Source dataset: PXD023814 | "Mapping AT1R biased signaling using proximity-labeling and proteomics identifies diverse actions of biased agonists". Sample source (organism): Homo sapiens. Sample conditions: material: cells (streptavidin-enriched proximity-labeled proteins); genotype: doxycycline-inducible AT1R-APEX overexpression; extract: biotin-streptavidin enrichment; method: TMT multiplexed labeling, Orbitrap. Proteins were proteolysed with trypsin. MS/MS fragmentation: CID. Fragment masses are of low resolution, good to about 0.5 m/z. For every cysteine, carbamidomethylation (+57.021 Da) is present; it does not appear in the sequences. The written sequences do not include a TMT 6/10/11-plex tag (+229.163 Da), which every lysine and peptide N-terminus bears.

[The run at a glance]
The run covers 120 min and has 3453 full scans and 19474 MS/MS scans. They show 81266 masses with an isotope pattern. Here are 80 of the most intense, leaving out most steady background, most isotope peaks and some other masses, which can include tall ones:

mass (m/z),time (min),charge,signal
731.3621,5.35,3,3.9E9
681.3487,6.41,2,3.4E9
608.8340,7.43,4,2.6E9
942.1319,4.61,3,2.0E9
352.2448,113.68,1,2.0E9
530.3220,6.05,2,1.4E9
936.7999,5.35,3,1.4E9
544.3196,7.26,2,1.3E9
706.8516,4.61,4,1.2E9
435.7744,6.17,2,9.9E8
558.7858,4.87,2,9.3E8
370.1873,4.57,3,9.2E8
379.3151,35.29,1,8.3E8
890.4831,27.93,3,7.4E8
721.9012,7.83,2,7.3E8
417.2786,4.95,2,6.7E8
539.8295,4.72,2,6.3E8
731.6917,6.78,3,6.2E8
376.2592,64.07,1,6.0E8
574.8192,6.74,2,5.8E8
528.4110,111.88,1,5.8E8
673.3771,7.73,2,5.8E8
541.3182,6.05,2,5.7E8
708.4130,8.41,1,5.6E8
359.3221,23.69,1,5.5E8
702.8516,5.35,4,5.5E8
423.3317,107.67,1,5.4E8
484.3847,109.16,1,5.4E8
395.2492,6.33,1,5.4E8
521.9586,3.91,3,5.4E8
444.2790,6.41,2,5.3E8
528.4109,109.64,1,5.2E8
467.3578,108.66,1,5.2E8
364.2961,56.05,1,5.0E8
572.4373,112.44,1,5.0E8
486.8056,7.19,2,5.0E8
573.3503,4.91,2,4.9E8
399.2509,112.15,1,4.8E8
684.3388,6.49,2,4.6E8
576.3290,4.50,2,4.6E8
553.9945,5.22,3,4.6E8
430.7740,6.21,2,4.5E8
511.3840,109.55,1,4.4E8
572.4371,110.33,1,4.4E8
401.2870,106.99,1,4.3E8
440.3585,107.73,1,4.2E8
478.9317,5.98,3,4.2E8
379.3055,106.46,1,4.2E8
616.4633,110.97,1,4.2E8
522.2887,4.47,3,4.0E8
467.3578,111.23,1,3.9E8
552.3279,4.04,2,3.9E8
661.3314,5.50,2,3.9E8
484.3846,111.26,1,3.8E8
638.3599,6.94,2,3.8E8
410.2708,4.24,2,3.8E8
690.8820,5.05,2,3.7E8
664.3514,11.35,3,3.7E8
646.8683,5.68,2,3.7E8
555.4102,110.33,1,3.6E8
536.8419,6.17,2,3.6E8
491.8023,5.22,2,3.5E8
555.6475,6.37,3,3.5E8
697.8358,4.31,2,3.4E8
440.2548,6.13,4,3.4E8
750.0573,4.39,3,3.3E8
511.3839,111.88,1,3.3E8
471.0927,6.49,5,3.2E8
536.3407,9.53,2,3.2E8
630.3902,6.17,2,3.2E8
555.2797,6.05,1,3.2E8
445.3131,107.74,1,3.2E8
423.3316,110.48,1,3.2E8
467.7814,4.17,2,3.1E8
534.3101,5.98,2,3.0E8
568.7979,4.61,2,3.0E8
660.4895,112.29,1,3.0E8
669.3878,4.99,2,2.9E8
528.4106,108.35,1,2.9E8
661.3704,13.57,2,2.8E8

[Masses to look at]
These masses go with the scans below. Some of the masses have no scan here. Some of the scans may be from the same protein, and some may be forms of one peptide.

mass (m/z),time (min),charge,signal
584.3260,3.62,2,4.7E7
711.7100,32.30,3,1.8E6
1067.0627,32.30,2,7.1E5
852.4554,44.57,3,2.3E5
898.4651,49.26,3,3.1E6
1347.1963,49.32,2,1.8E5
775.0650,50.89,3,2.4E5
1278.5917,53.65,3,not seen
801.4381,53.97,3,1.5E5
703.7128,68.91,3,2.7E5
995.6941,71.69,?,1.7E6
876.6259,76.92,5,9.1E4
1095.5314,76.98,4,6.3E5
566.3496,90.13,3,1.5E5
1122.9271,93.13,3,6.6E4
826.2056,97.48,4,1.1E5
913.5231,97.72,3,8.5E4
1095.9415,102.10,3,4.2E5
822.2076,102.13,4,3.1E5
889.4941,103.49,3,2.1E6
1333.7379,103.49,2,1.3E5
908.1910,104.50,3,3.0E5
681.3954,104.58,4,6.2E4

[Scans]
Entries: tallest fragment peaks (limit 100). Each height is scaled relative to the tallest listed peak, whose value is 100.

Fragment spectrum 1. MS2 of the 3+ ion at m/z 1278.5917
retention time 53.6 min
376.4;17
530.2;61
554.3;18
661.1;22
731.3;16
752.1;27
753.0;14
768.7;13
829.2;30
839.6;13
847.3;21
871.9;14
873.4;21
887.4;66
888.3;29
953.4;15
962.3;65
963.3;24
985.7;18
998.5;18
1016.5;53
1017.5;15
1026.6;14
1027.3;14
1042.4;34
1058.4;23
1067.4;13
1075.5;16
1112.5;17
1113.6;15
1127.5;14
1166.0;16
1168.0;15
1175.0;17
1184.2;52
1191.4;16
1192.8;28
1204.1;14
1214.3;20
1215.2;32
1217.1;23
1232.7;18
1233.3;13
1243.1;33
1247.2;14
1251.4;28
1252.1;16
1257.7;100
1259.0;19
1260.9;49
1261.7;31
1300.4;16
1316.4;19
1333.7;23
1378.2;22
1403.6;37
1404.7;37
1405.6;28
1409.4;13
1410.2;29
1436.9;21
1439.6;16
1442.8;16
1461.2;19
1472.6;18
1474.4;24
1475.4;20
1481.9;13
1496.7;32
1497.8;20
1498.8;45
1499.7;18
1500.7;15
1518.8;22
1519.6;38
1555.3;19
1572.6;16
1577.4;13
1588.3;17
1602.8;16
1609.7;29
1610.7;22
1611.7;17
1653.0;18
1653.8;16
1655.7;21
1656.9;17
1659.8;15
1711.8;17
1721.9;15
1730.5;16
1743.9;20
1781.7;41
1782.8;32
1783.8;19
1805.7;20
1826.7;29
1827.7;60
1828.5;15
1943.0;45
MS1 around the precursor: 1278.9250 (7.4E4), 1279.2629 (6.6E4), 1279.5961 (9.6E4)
Ranked matches:
* NADGFIDLEEYIGDM[Oxidation]YSHDGNTDEPEWVK	0.99
Ions assigned: 530.2 b3, 847.3 b6, 887.4 y5, 888.3 y5 iso1, 953.4 y14++, 962.3 b7, 963.3 b7 iso1, 998.5 y6-H2O, 1016.5 y6, 1017.5 y6 iso1, 1058.4 b8-NH3, 1075.5 b8 or y16-H2O++, 1232.7 y8, 1333.7 b10, 1403.6 y10, 1404.7 y10 iso1, 1409.4 b23++, 1436.9 y22++, 1496.7 b11, 1497.8 b11 iso1, 1518.8 y11, 1609.7 b12, 1610.7 b12 iso1, 1653.0 y26++, 1655.7 y12, 1781.7 b14, 1782.8 b14 iso1

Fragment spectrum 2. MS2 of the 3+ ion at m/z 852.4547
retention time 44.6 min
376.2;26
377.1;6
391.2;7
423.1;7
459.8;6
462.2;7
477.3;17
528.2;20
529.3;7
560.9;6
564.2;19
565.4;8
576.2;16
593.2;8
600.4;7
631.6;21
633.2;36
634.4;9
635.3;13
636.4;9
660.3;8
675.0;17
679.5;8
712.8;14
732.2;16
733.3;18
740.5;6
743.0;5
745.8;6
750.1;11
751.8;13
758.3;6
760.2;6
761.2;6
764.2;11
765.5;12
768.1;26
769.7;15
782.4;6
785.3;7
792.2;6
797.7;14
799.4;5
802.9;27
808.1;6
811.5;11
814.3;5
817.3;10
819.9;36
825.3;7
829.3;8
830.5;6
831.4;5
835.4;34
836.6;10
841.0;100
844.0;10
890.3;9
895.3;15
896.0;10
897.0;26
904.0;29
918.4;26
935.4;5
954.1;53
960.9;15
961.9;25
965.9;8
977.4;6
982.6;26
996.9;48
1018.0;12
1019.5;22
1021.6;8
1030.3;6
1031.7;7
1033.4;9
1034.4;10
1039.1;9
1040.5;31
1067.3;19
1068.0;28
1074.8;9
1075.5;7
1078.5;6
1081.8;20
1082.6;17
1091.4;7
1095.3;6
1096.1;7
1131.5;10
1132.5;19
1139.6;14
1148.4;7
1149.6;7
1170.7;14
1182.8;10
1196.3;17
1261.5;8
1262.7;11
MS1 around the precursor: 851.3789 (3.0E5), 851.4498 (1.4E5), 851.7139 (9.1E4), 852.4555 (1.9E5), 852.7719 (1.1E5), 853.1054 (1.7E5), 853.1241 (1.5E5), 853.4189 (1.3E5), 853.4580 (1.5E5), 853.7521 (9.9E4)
Ranked matches:
* SLIFDEVDLSDASVAEASTK	0.90
Ions assigned: 376.2 y1, 377.1 y1 iso1, 477.3 y2, 564.2 y3, 635.3 y4, 675.0 b10++, 732.2 b11++, 764.2 y5, 768.1 b12++, 811.5 y14++ or b13++, 835.4 y6, 960.9 b16++, 996.9 b17++, 1021.6 y8, 1033.4 b7, 1040.5 b18++, 1075.5 y9-NH3, 1148.4 b8, 1261.5 b9

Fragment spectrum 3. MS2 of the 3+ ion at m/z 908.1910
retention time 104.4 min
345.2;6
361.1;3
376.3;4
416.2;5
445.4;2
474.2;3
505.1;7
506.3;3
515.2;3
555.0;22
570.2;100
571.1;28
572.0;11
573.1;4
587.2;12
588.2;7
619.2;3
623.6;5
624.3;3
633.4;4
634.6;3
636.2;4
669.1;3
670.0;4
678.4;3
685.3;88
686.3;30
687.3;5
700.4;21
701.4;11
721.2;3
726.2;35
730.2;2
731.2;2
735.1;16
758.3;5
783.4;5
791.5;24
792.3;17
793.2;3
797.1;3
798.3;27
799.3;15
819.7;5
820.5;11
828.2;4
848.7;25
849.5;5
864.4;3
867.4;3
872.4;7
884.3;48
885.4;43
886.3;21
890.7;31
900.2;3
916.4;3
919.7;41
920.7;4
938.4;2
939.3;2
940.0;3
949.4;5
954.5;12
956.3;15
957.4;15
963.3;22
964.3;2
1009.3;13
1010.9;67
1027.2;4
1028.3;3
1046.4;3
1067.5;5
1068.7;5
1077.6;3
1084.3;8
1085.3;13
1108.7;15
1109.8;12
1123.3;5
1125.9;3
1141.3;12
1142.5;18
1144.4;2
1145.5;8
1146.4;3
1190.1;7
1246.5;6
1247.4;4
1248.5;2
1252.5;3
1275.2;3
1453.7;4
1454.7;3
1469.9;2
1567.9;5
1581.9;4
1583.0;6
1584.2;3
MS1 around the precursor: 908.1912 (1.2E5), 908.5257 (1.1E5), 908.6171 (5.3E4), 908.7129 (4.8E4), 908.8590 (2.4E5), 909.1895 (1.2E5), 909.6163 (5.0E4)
Ranked matches:
* MIILPLVVCSLIGGAASLDPGALGR	0.99
Ions assigned: 345.2 y3, 361.1 b1, 416.2 y4, 474.2 b2, 555.0 b8++, 570.2 y6, 587.2 b3, 685.3 y7, 686.3 y7 iso1, 700.4 b4, 701.4 b4 iso1, 791.5 b12++, 798.3 y8, 799.3 y8 iso1, 867.4 y9-H2O, 884.3 b15++, 885.4 y9, 886.3 y9 iso1, 919.7 b16++, 938.4 y10-H2O, 956.3 y10, 963.3 b17++ or y20++, 1010.9 b18-H2O++, 1108.7 b8, 1109.8 b8 iso1, 1141.3 y13, 1581.9 b12

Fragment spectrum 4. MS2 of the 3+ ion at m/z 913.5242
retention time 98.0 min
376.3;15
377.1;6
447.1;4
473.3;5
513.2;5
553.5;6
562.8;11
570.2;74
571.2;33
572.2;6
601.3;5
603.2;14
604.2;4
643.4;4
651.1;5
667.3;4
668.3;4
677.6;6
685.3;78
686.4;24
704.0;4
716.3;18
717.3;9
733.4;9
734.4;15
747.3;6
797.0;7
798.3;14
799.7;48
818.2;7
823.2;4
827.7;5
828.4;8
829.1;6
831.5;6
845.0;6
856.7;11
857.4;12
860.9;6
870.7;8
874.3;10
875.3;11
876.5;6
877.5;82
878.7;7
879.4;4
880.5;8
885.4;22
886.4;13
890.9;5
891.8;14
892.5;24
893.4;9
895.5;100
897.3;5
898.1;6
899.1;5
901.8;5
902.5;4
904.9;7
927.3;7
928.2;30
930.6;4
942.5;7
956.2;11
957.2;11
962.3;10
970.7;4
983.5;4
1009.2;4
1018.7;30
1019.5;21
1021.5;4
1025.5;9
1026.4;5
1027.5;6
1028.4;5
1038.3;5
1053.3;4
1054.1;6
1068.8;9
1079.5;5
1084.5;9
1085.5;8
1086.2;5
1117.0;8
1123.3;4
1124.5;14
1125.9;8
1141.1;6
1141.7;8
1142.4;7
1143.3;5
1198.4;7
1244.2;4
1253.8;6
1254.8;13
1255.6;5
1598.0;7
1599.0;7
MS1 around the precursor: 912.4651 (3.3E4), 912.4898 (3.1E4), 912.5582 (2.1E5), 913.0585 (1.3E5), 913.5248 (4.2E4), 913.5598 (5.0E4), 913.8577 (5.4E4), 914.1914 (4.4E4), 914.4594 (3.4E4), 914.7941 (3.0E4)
Relative to scan 3, the neutral mass is about 16.00 Da heavier. Recurring here: that scan's y6, y7, y8 and y9. Shifted by that mass, divided by the ion's charge: scan 3's b3 to 603.2, b4 to 716.3, b12++ to 799.7, b15++ to 892.5.
Ranked matches:
* M[Oxidation]IILPLVVCSLIGGAASLDPGALGR	0.99
Ions assigned: 473.3 y5, 570.2 y6, 603.2 b3, 604.2 b3 iso1, 667.3 y7-H2O, 685.3 y7, 686.4 y7 iso1, 716.3 b4, 717.3 b4 iso1, 798.3 y8, 799.7 b12++, 856.7 b14++, 857.4 y18++, 885.4 y9, 886.4 y9 iso1, 892.5 b15++, 1018.7 b18-H2O++, 1025.5 b7, 1026.4 b7 iso1, 1068.8 y22++, 1084.5 y12, 1124.5 b8 or b20-H2O++

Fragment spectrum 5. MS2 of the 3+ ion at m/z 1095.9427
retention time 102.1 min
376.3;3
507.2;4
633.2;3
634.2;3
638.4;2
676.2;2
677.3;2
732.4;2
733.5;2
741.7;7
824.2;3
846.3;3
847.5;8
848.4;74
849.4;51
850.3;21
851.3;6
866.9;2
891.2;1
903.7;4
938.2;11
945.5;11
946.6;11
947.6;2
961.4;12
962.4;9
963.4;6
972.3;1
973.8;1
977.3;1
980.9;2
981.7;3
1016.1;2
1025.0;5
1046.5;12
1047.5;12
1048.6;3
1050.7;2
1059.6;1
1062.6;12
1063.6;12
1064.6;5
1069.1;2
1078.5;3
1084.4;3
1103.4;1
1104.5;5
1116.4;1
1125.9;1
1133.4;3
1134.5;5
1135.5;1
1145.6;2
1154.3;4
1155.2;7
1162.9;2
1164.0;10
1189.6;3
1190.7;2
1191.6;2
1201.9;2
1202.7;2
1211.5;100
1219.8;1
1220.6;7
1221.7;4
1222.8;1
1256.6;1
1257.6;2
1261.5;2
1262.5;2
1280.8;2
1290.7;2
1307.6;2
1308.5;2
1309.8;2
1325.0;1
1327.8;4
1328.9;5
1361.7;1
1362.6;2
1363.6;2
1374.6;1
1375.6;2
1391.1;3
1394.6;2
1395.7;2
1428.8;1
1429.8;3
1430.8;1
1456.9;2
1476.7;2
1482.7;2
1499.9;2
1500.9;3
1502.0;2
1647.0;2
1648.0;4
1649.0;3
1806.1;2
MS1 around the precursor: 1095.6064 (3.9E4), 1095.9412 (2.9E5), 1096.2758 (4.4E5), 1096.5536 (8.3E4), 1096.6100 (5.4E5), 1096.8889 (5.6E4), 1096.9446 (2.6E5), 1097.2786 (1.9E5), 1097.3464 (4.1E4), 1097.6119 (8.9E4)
Ranked matches:
* FLWGIVTPLATAFGTSSSSATLPLMMK	0.99
Ions assigned: 507.2 y2, 676.2 b3, 846.3 b5, 848.4 y5, 849.4 y5 iso1, 945.5 b6, 946.6 b16++, 961.4 y6, 962.4 y6 iso1, 1046.5 b7, 1062.6 y7, 1133.4 y8, 1202.7 y9-H2O, 1211.5 y22-H2O++, 1327.8 b10, 1647.0 b13

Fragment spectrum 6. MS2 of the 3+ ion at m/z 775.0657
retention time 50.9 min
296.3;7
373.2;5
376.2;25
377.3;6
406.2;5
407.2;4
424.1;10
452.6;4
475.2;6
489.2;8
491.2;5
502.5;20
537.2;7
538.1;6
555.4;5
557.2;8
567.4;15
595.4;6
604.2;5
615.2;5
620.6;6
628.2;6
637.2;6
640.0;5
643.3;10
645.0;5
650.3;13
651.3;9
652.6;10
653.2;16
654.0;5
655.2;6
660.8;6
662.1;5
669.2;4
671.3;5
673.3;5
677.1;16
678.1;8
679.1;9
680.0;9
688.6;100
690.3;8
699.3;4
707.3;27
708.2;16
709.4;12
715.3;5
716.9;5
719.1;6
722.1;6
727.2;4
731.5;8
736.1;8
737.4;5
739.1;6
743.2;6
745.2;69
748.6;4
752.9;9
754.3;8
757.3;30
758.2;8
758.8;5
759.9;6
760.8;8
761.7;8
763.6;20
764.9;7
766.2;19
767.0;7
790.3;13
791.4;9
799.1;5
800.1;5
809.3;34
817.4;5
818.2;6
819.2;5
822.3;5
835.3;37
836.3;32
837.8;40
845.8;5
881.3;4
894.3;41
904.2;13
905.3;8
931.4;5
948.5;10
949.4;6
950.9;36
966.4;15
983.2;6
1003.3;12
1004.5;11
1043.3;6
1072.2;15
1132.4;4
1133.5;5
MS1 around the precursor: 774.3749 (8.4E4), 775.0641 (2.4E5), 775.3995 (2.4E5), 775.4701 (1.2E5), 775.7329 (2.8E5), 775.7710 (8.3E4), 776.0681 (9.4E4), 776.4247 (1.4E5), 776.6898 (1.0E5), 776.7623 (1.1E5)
Ranked matches:
* SCTVLNVEGDALGAGLLQNY	0.90
Ions assigned: 424.1 y3, 537.2 y4, 650.3 y5, 653.2 b10++, 677.1 b4, 678.1 b4 iso1, 679.1 b11-H2O++, 688.6 b11++, 707.3 y6, 708.2 y6 iso1, 745.2 b12++, 790.3 b5, 791.4 b5 iso1, 809.3 b14++, 835.3 y8, 837.8 b15++, 894.3 b16++, 904.2 b6, 905.3 b6 iso1, 948.5 y9, 949.4 y9 iso1, 950.9 b17++, 1003.3 b7, 1132.4 b8

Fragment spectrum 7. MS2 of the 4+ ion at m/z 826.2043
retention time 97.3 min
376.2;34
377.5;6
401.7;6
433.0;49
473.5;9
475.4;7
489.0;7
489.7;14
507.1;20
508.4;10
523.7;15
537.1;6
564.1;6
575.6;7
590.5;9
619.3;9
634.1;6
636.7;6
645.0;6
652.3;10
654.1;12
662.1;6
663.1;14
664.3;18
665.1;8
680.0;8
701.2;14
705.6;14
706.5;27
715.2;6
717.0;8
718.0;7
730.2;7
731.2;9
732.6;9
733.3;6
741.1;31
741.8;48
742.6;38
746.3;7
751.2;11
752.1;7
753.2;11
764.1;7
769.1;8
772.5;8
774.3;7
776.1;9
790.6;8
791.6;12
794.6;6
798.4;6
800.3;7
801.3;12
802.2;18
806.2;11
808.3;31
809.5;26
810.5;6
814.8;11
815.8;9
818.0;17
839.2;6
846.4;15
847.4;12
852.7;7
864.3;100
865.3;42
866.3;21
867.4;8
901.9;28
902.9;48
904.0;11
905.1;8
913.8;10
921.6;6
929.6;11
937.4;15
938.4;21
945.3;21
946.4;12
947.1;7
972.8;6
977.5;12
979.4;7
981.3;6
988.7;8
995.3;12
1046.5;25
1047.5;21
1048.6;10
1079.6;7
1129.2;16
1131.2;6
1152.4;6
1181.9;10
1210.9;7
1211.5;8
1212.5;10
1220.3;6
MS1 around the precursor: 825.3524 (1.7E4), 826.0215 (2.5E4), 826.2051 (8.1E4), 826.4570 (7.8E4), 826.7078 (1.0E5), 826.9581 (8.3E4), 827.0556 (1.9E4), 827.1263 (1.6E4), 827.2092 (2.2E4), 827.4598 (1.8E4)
Against scan 5, the neutral mass is about 15.98 Da heavier. Recurring here: scan 5's b5, b7 and y2. Shifted by that mass: that scan's y5 to 864.3, y6 to 977.5.
Ranked matches:
* FLWGIVTPLATAFGTSSSSATLPLM[Oxidation]MK	0.90
* FLWGIVTPLATAFGTSSSSATLPLMM[Oxidation]K	0.10
Ions assigned (top candidate): 376.2 y1, 507.1 y2, 654.1 y3, 814.8 b13-H2O++, 846.4 b5, 864.3 y5, 865.3 y5 iso1, 901.9 y15++, 902.9 b15++, 937.4 y16++ or b16-H2O++, 977.5 y6, 1046.5 b7

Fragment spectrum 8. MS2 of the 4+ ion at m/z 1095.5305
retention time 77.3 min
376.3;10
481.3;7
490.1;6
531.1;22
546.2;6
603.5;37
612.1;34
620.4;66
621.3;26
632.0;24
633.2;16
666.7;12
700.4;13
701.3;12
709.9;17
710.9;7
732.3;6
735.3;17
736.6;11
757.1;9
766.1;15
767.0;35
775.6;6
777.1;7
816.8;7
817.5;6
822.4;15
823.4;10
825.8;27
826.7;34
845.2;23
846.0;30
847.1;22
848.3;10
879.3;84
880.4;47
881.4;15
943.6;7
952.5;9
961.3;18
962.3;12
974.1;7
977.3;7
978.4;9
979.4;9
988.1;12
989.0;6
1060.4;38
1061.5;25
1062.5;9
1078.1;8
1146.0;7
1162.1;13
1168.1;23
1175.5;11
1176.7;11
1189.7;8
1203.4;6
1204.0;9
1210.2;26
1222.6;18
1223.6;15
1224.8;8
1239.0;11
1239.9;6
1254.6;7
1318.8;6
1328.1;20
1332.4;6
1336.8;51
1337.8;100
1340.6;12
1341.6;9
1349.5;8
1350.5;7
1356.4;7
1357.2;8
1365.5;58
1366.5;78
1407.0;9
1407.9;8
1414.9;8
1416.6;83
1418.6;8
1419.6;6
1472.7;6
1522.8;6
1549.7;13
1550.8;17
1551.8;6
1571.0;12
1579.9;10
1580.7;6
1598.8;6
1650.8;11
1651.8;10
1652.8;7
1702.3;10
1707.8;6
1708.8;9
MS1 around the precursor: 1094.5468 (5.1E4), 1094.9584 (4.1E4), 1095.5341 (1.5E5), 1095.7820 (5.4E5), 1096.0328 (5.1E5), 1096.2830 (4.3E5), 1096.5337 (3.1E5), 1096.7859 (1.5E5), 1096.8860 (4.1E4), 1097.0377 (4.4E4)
Ranked matches:
* EEDPFNVDSSSLTGPVADTNLDFFQSDPFVGSDPFK	0.99
Ions assigned: 376.3 y1, 612.1 y9++, 620.4 y3, 621.3 y3 iso1, 700.4 b4, 735.3 y4, 777.1 y12++, 822.4 y5, 823.4 y5 iso1, 879.3 y6, 880.4 y6 iso1, 961.3 b6, 962.3 b6 iso1, 978.4 y7, 1060.4 b7, 1061.5 b7 iso1, 1175.5 b8, 1203.4 y19++, 1222.6 y9, 1223.6 y9 iso1, 1239.0 y20++, 1332.4 b10-NH3, 1336.8 y22++, 1337.8 y10, 1340.6 b23++, 1349.5 b10, 1350.5 b10 iso1, 1365.5 y23++, 1418.6 b11-H2O, 1549.7 b12, 1650.8 b13, 1651.8 b13 iso1, 1707.8 b14

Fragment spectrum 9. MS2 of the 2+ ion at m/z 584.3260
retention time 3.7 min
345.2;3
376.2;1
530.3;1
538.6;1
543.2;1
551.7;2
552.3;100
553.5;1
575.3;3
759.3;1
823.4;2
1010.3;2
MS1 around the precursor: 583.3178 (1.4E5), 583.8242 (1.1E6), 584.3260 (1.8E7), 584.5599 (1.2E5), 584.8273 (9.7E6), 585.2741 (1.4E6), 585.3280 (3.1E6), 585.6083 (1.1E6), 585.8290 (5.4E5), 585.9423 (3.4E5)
Ranked matches: unassigned

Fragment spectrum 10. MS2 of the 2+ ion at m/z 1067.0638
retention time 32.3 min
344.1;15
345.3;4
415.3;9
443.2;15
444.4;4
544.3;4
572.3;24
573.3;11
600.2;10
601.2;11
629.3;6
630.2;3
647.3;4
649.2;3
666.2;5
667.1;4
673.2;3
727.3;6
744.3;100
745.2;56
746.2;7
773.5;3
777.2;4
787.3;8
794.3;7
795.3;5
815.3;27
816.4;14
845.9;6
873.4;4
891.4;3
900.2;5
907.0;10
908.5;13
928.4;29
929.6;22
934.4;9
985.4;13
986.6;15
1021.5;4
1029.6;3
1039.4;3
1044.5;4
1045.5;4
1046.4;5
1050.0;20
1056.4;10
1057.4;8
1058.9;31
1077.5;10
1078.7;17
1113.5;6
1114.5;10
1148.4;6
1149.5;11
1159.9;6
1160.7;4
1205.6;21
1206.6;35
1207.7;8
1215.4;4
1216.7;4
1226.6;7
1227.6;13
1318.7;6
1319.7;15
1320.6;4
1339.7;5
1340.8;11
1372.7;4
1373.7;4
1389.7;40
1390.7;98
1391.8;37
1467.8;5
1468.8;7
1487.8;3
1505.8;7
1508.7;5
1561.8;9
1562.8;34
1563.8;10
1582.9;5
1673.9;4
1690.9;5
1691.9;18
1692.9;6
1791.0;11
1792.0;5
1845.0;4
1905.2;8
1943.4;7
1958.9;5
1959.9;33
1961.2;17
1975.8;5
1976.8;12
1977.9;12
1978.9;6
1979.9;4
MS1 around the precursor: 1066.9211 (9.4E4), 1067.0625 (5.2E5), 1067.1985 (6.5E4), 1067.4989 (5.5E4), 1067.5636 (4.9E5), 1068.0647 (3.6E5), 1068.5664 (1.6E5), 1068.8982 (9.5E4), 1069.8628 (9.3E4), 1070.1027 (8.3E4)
Ranked matches:
* NVEGDALGAGLLQNYVDR	0.99
Ions assigned: 344.1 b1, 415.3 a2, 443.2 b2, 444.4 b2 iso1, 544.3 a3, 572.3 b3, 573.3 b3 iso1, 601.2 a4, 629.3 b4, 649.2 y5-NH3, 666.2 y5, 727.3 b5-NH3, 744.3 b5, 745.2 b5 iso1, 777.2 y6-NH3, 787.3 a6, 794.3 y6, 815.3 b6, 816.4 b6 iso1, 845.9 y16++, 928.4 b7, 929.6 b7 iso1, 985.4 b8, 1039.4 b9-NH3, 1056.4 b9, 1057.4 b9 iso1, 1058.9 parent-NH3++, 1077.5 y9, 1113.5 b10, 1205.6 y11, 1226.6 b11, 1318.7 y12, 1339.7 b12, 1372.7 y13-NH3, 1373.7 y13-NH3 iso1, 1389.7 y13, 1467.8 b13, 1561.8 y15, 1690.9 y16, 1958.9 b17

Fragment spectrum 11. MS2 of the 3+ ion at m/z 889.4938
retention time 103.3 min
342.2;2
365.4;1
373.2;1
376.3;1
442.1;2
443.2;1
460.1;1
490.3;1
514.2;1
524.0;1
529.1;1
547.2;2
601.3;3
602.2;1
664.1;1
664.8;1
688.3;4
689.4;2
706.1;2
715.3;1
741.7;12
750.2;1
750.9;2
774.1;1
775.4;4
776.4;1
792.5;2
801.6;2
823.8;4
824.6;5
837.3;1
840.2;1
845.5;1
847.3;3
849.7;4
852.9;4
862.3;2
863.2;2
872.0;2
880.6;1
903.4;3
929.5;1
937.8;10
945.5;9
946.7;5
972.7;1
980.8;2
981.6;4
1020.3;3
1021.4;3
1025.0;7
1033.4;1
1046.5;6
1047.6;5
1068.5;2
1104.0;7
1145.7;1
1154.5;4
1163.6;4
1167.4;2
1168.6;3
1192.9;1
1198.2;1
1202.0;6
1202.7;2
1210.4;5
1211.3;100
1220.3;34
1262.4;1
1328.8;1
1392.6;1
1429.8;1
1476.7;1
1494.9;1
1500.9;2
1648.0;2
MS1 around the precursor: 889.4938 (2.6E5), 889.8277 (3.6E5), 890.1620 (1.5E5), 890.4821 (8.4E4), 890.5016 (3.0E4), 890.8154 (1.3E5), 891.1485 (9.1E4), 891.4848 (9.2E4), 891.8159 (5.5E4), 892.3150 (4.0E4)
Ranked matches:
* FLWGIVTPLATAFGTSSSSATLPL	0.99
Ions assigned: 601.3 y6, 602.2 y6 iso1, 688.3 y7, 689.4 y7 iso1, 741.7 b12-H2O++, 775.4 y8, 776.4 y8 iso1, 823.8 b13++, 937.8 b16-H2O++, 945.5 b6, 1046.5 b7, 1047.6 b7 iso1, 1163.6 b21++, 1167.4 y12

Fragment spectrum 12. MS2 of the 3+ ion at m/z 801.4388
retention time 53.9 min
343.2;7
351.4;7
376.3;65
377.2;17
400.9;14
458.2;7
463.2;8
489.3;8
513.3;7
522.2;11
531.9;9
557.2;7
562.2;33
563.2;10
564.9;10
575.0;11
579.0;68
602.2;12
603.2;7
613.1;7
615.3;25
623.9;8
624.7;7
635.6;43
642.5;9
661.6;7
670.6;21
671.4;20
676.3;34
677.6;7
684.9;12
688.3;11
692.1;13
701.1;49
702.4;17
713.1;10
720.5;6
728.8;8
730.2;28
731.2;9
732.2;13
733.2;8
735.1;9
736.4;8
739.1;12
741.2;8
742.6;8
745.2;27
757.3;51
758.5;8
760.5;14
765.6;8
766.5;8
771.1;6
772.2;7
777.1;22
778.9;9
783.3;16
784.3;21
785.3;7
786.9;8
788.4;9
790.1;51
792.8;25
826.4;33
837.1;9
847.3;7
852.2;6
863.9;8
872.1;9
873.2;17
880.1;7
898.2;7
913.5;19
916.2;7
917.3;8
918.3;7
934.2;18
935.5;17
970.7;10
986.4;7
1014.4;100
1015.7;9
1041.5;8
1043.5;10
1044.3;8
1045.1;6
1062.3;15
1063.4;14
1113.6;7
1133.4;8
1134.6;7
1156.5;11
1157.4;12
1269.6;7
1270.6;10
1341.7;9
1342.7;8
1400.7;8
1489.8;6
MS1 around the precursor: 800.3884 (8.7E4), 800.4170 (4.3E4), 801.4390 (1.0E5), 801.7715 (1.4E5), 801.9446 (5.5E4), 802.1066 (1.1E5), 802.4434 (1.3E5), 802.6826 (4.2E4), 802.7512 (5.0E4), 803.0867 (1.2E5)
Ranked matches:
* EATAVVDQILAQEENWK	0.99
Ions assigned: 376.3 y1, 377.2 y1 iso1, 522.2 b8++, 531.9 y6++, 562.2 y2, 563.2 y2 iso1, 579.0 b9++, 602.2 b4, 623.9 y8++, 635.6 b10++, 676.3 y3, 701.1 b5, 735.1 b12++ or y10-H2O++, 863.9 b14++, 917.3 y5-NH3, 934.2 y5, 1014.4 b16++, 1043.5 b8, 1044.3 b8 iso1, 1062.3 y6, 1133.4 y7, 1134.6 y7 iso1, 1156.5 b9, 1269.6 b10

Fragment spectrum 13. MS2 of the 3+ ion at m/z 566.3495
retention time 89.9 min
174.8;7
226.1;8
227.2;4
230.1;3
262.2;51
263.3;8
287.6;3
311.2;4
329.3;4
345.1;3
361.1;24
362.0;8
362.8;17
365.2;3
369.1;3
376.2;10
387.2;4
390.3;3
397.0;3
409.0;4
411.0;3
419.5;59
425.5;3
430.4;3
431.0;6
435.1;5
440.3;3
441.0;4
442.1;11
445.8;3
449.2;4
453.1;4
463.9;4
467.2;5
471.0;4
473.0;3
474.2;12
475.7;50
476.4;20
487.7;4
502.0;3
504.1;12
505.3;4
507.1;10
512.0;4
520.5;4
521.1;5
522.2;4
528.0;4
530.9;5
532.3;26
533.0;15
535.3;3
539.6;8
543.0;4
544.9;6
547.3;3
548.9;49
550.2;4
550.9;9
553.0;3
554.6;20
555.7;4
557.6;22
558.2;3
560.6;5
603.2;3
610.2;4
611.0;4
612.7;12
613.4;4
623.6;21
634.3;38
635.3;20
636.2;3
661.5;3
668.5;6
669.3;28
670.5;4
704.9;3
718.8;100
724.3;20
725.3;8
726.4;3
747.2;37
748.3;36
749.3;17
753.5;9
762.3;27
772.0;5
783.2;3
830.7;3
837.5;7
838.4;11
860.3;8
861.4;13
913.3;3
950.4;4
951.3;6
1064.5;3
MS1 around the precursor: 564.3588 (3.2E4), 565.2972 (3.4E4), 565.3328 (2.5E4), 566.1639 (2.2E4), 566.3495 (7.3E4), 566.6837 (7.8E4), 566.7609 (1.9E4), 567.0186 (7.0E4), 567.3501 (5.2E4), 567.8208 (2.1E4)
Ranked matches:
* VPALNLLICLVSR	0.99
Ions assigned: 262.2 y2, 329.3 b1, 361.1 y3, 362.0 y3 iso1, 362.8 b5++, 419.5 b6++, 474.2 y4, 475.7 b7++, 532.3 b8++, 610.2 b4, 612.7 b9++, 634.3 y5, 635.3 y5 iso1, 669.3 b10++, 718.8 b11++, 724.3 b5, 725.3 b5 iso1, 747.2 y6, 762.3 b12++, 837.5 b6, 860.3 y7

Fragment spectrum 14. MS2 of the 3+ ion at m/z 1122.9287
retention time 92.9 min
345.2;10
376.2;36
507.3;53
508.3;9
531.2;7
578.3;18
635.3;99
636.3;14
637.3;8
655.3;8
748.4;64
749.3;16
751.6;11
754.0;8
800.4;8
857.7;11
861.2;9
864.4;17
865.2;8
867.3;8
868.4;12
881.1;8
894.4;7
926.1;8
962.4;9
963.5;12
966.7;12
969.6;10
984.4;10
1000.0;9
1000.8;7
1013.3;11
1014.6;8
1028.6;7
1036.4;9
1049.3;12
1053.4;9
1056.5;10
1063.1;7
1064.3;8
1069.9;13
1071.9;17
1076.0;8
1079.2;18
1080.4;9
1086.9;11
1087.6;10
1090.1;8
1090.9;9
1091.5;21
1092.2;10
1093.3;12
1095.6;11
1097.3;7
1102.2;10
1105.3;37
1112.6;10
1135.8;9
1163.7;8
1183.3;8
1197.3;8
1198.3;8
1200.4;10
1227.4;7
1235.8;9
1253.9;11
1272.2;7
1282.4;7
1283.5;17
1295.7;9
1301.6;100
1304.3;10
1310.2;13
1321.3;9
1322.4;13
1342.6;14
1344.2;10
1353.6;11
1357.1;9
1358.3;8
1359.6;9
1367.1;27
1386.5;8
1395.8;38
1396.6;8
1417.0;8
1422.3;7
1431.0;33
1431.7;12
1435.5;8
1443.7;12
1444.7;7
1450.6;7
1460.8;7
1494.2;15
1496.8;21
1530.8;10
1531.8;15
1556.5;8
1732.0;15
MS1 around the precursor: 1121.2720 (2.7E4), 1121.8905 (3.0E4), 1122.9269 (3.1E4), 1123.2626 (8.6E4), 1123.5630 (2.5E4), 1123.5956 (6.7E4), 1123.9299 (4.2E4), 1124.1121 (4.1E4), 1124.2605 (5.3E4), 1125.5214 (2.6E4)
Ranked matches:
* DPPVILYDEATSSLDSITEETILGAMK	0.99
Ions assigned: 345.2 b1, 376.2 y1, 507.3 y2, 508.3 y2 iso1, 578.3 y3, 635.3 y4, 636.3 y4 iso1, 748.4 y5, 749.3 y5 iso1, 800.4 b13-H2O++, 864.4 b6, 962.4 y16++ or y7, 1014.6 b17-H2O++, 1091.5 y8, 1253.9 b21++, 1301.6 b22-H2O++, 1310.2 b22++, 1342.6 b10, 1367.1 b23++, 1431.0 b25++, 1443.7 b11, 1444.7 b11 iso1, 1530.8 b12

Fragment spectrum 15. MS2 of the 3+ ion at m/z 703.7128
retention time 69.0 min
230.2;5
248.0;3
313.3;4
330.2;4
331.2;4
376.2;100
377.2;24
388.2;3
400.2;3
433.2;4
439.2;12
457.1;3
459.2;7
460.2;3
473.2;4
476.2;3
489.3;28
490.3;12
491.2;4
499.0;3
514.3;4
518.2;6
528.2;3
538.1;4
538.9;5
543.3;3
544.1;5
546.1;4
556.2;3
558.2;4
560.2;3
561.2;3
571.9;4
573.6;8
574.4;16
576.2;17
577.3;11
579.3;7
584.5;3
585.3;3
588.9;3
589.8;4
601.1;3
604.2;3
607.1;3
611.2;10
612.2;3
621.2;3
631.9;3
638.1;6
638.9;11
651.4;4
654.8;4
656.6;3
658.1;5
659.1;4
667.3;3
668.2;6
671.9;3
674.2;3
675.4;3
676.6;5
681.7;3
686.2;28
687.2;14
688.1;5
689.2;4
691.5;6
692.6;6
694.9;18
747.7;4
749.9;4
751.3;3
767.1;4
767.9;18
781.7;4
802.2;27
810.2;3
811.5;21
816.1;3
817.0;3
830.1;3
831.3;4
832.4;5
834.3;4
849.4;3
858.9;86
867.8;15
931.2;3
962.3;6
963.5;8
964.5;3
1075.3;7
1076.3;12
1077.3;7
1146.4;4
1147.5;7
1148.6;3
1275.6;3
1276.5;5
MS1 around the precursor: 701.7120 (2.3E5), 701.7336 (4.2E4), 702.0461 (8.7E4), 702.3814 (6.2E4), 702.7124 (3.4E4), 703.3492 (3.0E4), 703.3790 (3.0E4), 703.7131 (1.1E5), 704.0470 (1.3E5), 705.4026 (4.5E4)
Ranked matches:
* ELLDMMIAEEESLK	0.99
Ions assigned: 376.2 y1, 377.2 y1 iso1, 489.3 y2, 490.3 y2 iso1, 574.4 y8++, 576.2 y3, 831.3 b5, 858.9 b13-H2O++, 962.3 b6, 963.5 y6, 964.5 y6 iso1, 1146.4 b8, 1147.5 y8, 1148.6 y8 iso1, 1275.6 b9

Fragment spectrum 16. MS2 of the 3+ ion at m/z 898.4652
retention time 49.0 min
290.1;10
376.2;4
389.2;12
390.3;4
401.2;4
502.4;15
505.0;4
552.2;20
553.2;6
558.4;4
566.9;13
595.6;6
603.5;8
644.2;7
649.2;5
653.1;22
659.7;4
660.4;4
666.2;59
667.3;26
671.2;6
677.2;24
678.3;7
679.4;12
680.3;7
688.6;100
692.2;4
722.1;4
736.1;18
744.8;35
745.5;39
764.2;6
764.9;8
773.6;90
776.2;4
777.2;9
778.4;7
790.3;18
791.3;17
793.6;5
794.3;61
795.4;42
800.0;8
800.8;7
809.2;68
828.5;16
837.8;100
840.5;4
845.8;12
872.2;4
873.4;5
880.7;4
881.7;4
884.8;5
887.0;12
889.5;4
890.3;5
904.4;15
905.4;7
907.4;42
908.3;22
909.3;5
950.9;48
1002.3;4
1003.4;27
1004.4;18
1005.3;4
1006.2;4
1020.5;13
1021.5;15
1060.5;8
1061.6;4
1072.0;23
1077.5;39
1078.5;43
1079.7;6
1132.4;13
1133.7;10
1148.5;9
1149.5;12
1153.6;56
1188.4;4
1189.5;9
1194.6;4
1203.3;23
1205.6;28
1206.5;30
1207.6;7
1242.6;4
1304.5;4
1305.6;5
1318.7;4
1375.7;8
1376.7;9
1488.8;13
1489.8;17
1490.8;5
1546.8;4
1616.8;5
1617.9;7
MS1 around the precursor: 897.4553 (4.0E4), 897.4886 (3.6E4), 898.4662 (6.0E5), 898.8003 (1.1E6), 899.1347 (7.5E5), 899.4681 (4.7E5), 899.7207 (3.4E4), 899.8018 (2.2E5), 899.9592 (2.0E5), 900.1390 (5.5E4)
Against scan 6, the neutral mass is about 370.20 Da heavier. Shared peaks include that scan's b5, b6, b8, b11++, b12++, b14++, b15++ and b17++. Shifted by that mass: scan 6's y3 to 794.3 (y6 here), y4 to 907.4 (y7 here), y5 to 1020.5 (y8 here), y6 to 1077.5 (y9 here), y8 to 1205.6 (y11 here).
Ranked matches:
* SCTVLNVEGDALGAGLLQNYVDR	0.99
Ions assigned: 290.1 y2, 389.2 y3, 552.2 y4, 553.2 y4 iso1, 566.9 b8++, 666.2 y5, 667.3 y5 iso1, 677.2 b4, 678.3 b4 iso1, 679.4 b11-H2O++, 688.6 b11++, 744.8 b12++, 764.2 b13-H2O++, 773.6 b13++, 777.2 y6-NH3, 790.3 b5, 794.3 y6, 809.2 b14++, 828.5 b15-H2O++, 837.8 b15++, 845.8 y16++, 890.3 y7-NH3, 904.4 b6, 905.4 b6 iso1, 907.4 y7, 908.3 y7 iso1, 950.9 b17++, 1003.4 b7 or y8-NH3, 1020.5 y8, 1060.5 y9-NH3, 1061.6 y9-NH3 iso1, 1072.0 b19++, 1077.5 y9, 1132.4 b8, 1148.5 y10, 1153.6 b20++, 1189.5 b9, 1205.6 y11, 1304.5 b10, 1318.7 y12, 1375.7 b11, 1376.7 b11 iso1, 1488.8 b12, 1616.8 b14

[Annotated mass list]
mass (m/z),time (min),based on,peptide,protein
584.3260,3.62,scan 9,no label,-
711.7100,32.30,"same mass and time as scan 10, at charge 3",NVEGDALGAGLLQNYVDR,SLC1A5
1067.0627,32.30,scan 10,NVEGDALGAGLLQNYVDR,SLC1A5
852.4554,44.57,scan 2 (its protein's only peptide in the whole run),SLIFDEVDLSDASVAEASTK,DGKH (rests on one peptide)
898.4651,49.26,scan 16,SCTVLNVEGDALGAGLLQNYVDR,SLC1A5
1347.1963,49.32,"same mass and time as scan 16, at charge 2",SCTVLNVEGDALGAGLLQNYVDR,SLC1A5
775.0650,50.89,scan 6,SCTVLNVEGDALGAGLLQNY,SLC1A5
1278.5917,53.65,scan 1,NADGFIDLEEYIGDM[Oxidation]YSHDGNTDEPEWVK,CALU
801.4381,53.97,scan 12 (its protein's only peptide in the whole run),EATAVVDQILAQEENWK,STARD3 (rests on one peptide)
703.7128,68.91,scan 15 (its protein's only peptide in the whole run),ELLDMMIAEEESLK,PRC1 (rests on one peptide)
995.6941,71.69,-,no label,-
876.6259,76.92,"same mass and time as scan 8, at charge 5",EEDPFNVDSSSLTGPVADTNLDFFQSDPFVGSDPFK,EPS15
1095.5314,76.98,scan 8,EEDPFNVDSSSLTGPVADTNLDFFQSDPFVGSDPFK,EPS15
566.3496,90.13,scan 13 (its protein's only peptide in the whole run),VPALNLLICLVSR,GEMIN2 (rests on one peptide)
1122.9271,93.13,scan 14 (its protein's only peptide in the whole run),DPPVILYDEATSSLDSITEETILGAMK,ABCB7 (rests on one peptide)
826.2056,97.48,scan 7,FLWGIVTPLATAFGTSSSSATLPLM[Oxidation]MK (site uncertain),SLC1A5
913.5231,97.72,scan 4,M[Oxidation]IILPLVVCSLIGGAASLDPGALGR,SLC1A5
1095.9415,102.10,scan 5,FLWGIVTPLATAFGTSSSSATLPLMMK,SLC1A5
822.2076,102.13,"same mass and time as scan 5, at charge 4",FLWGIVTPLATAFGTSSSSATLPLMMK,SLC1A5
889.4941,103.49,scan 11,FLWGIVTPLATAFGTSSSSATLPL,SLC1A5
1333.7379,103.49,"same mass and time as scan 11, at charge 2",FLWGIVTPLATAFGTSSSSATLPL,SLC1A5
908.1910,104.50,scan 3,MIILPLVVCSLIGGAASLDPGALGR,SLC1A5
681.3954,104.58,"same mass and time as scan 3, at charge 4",MIILPLVVCSLIGGAASLDPGALGR,SLC1A5

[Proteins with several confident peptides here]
- Scans 3, 4, 5, 6, 7, 10, 11 and 16: 6 peptides of Neutral amino acid transporter B(0) (SLC1A5, Q15758). These scans cover residues 102-126, 336-362 and 466-488 of its 541 residues.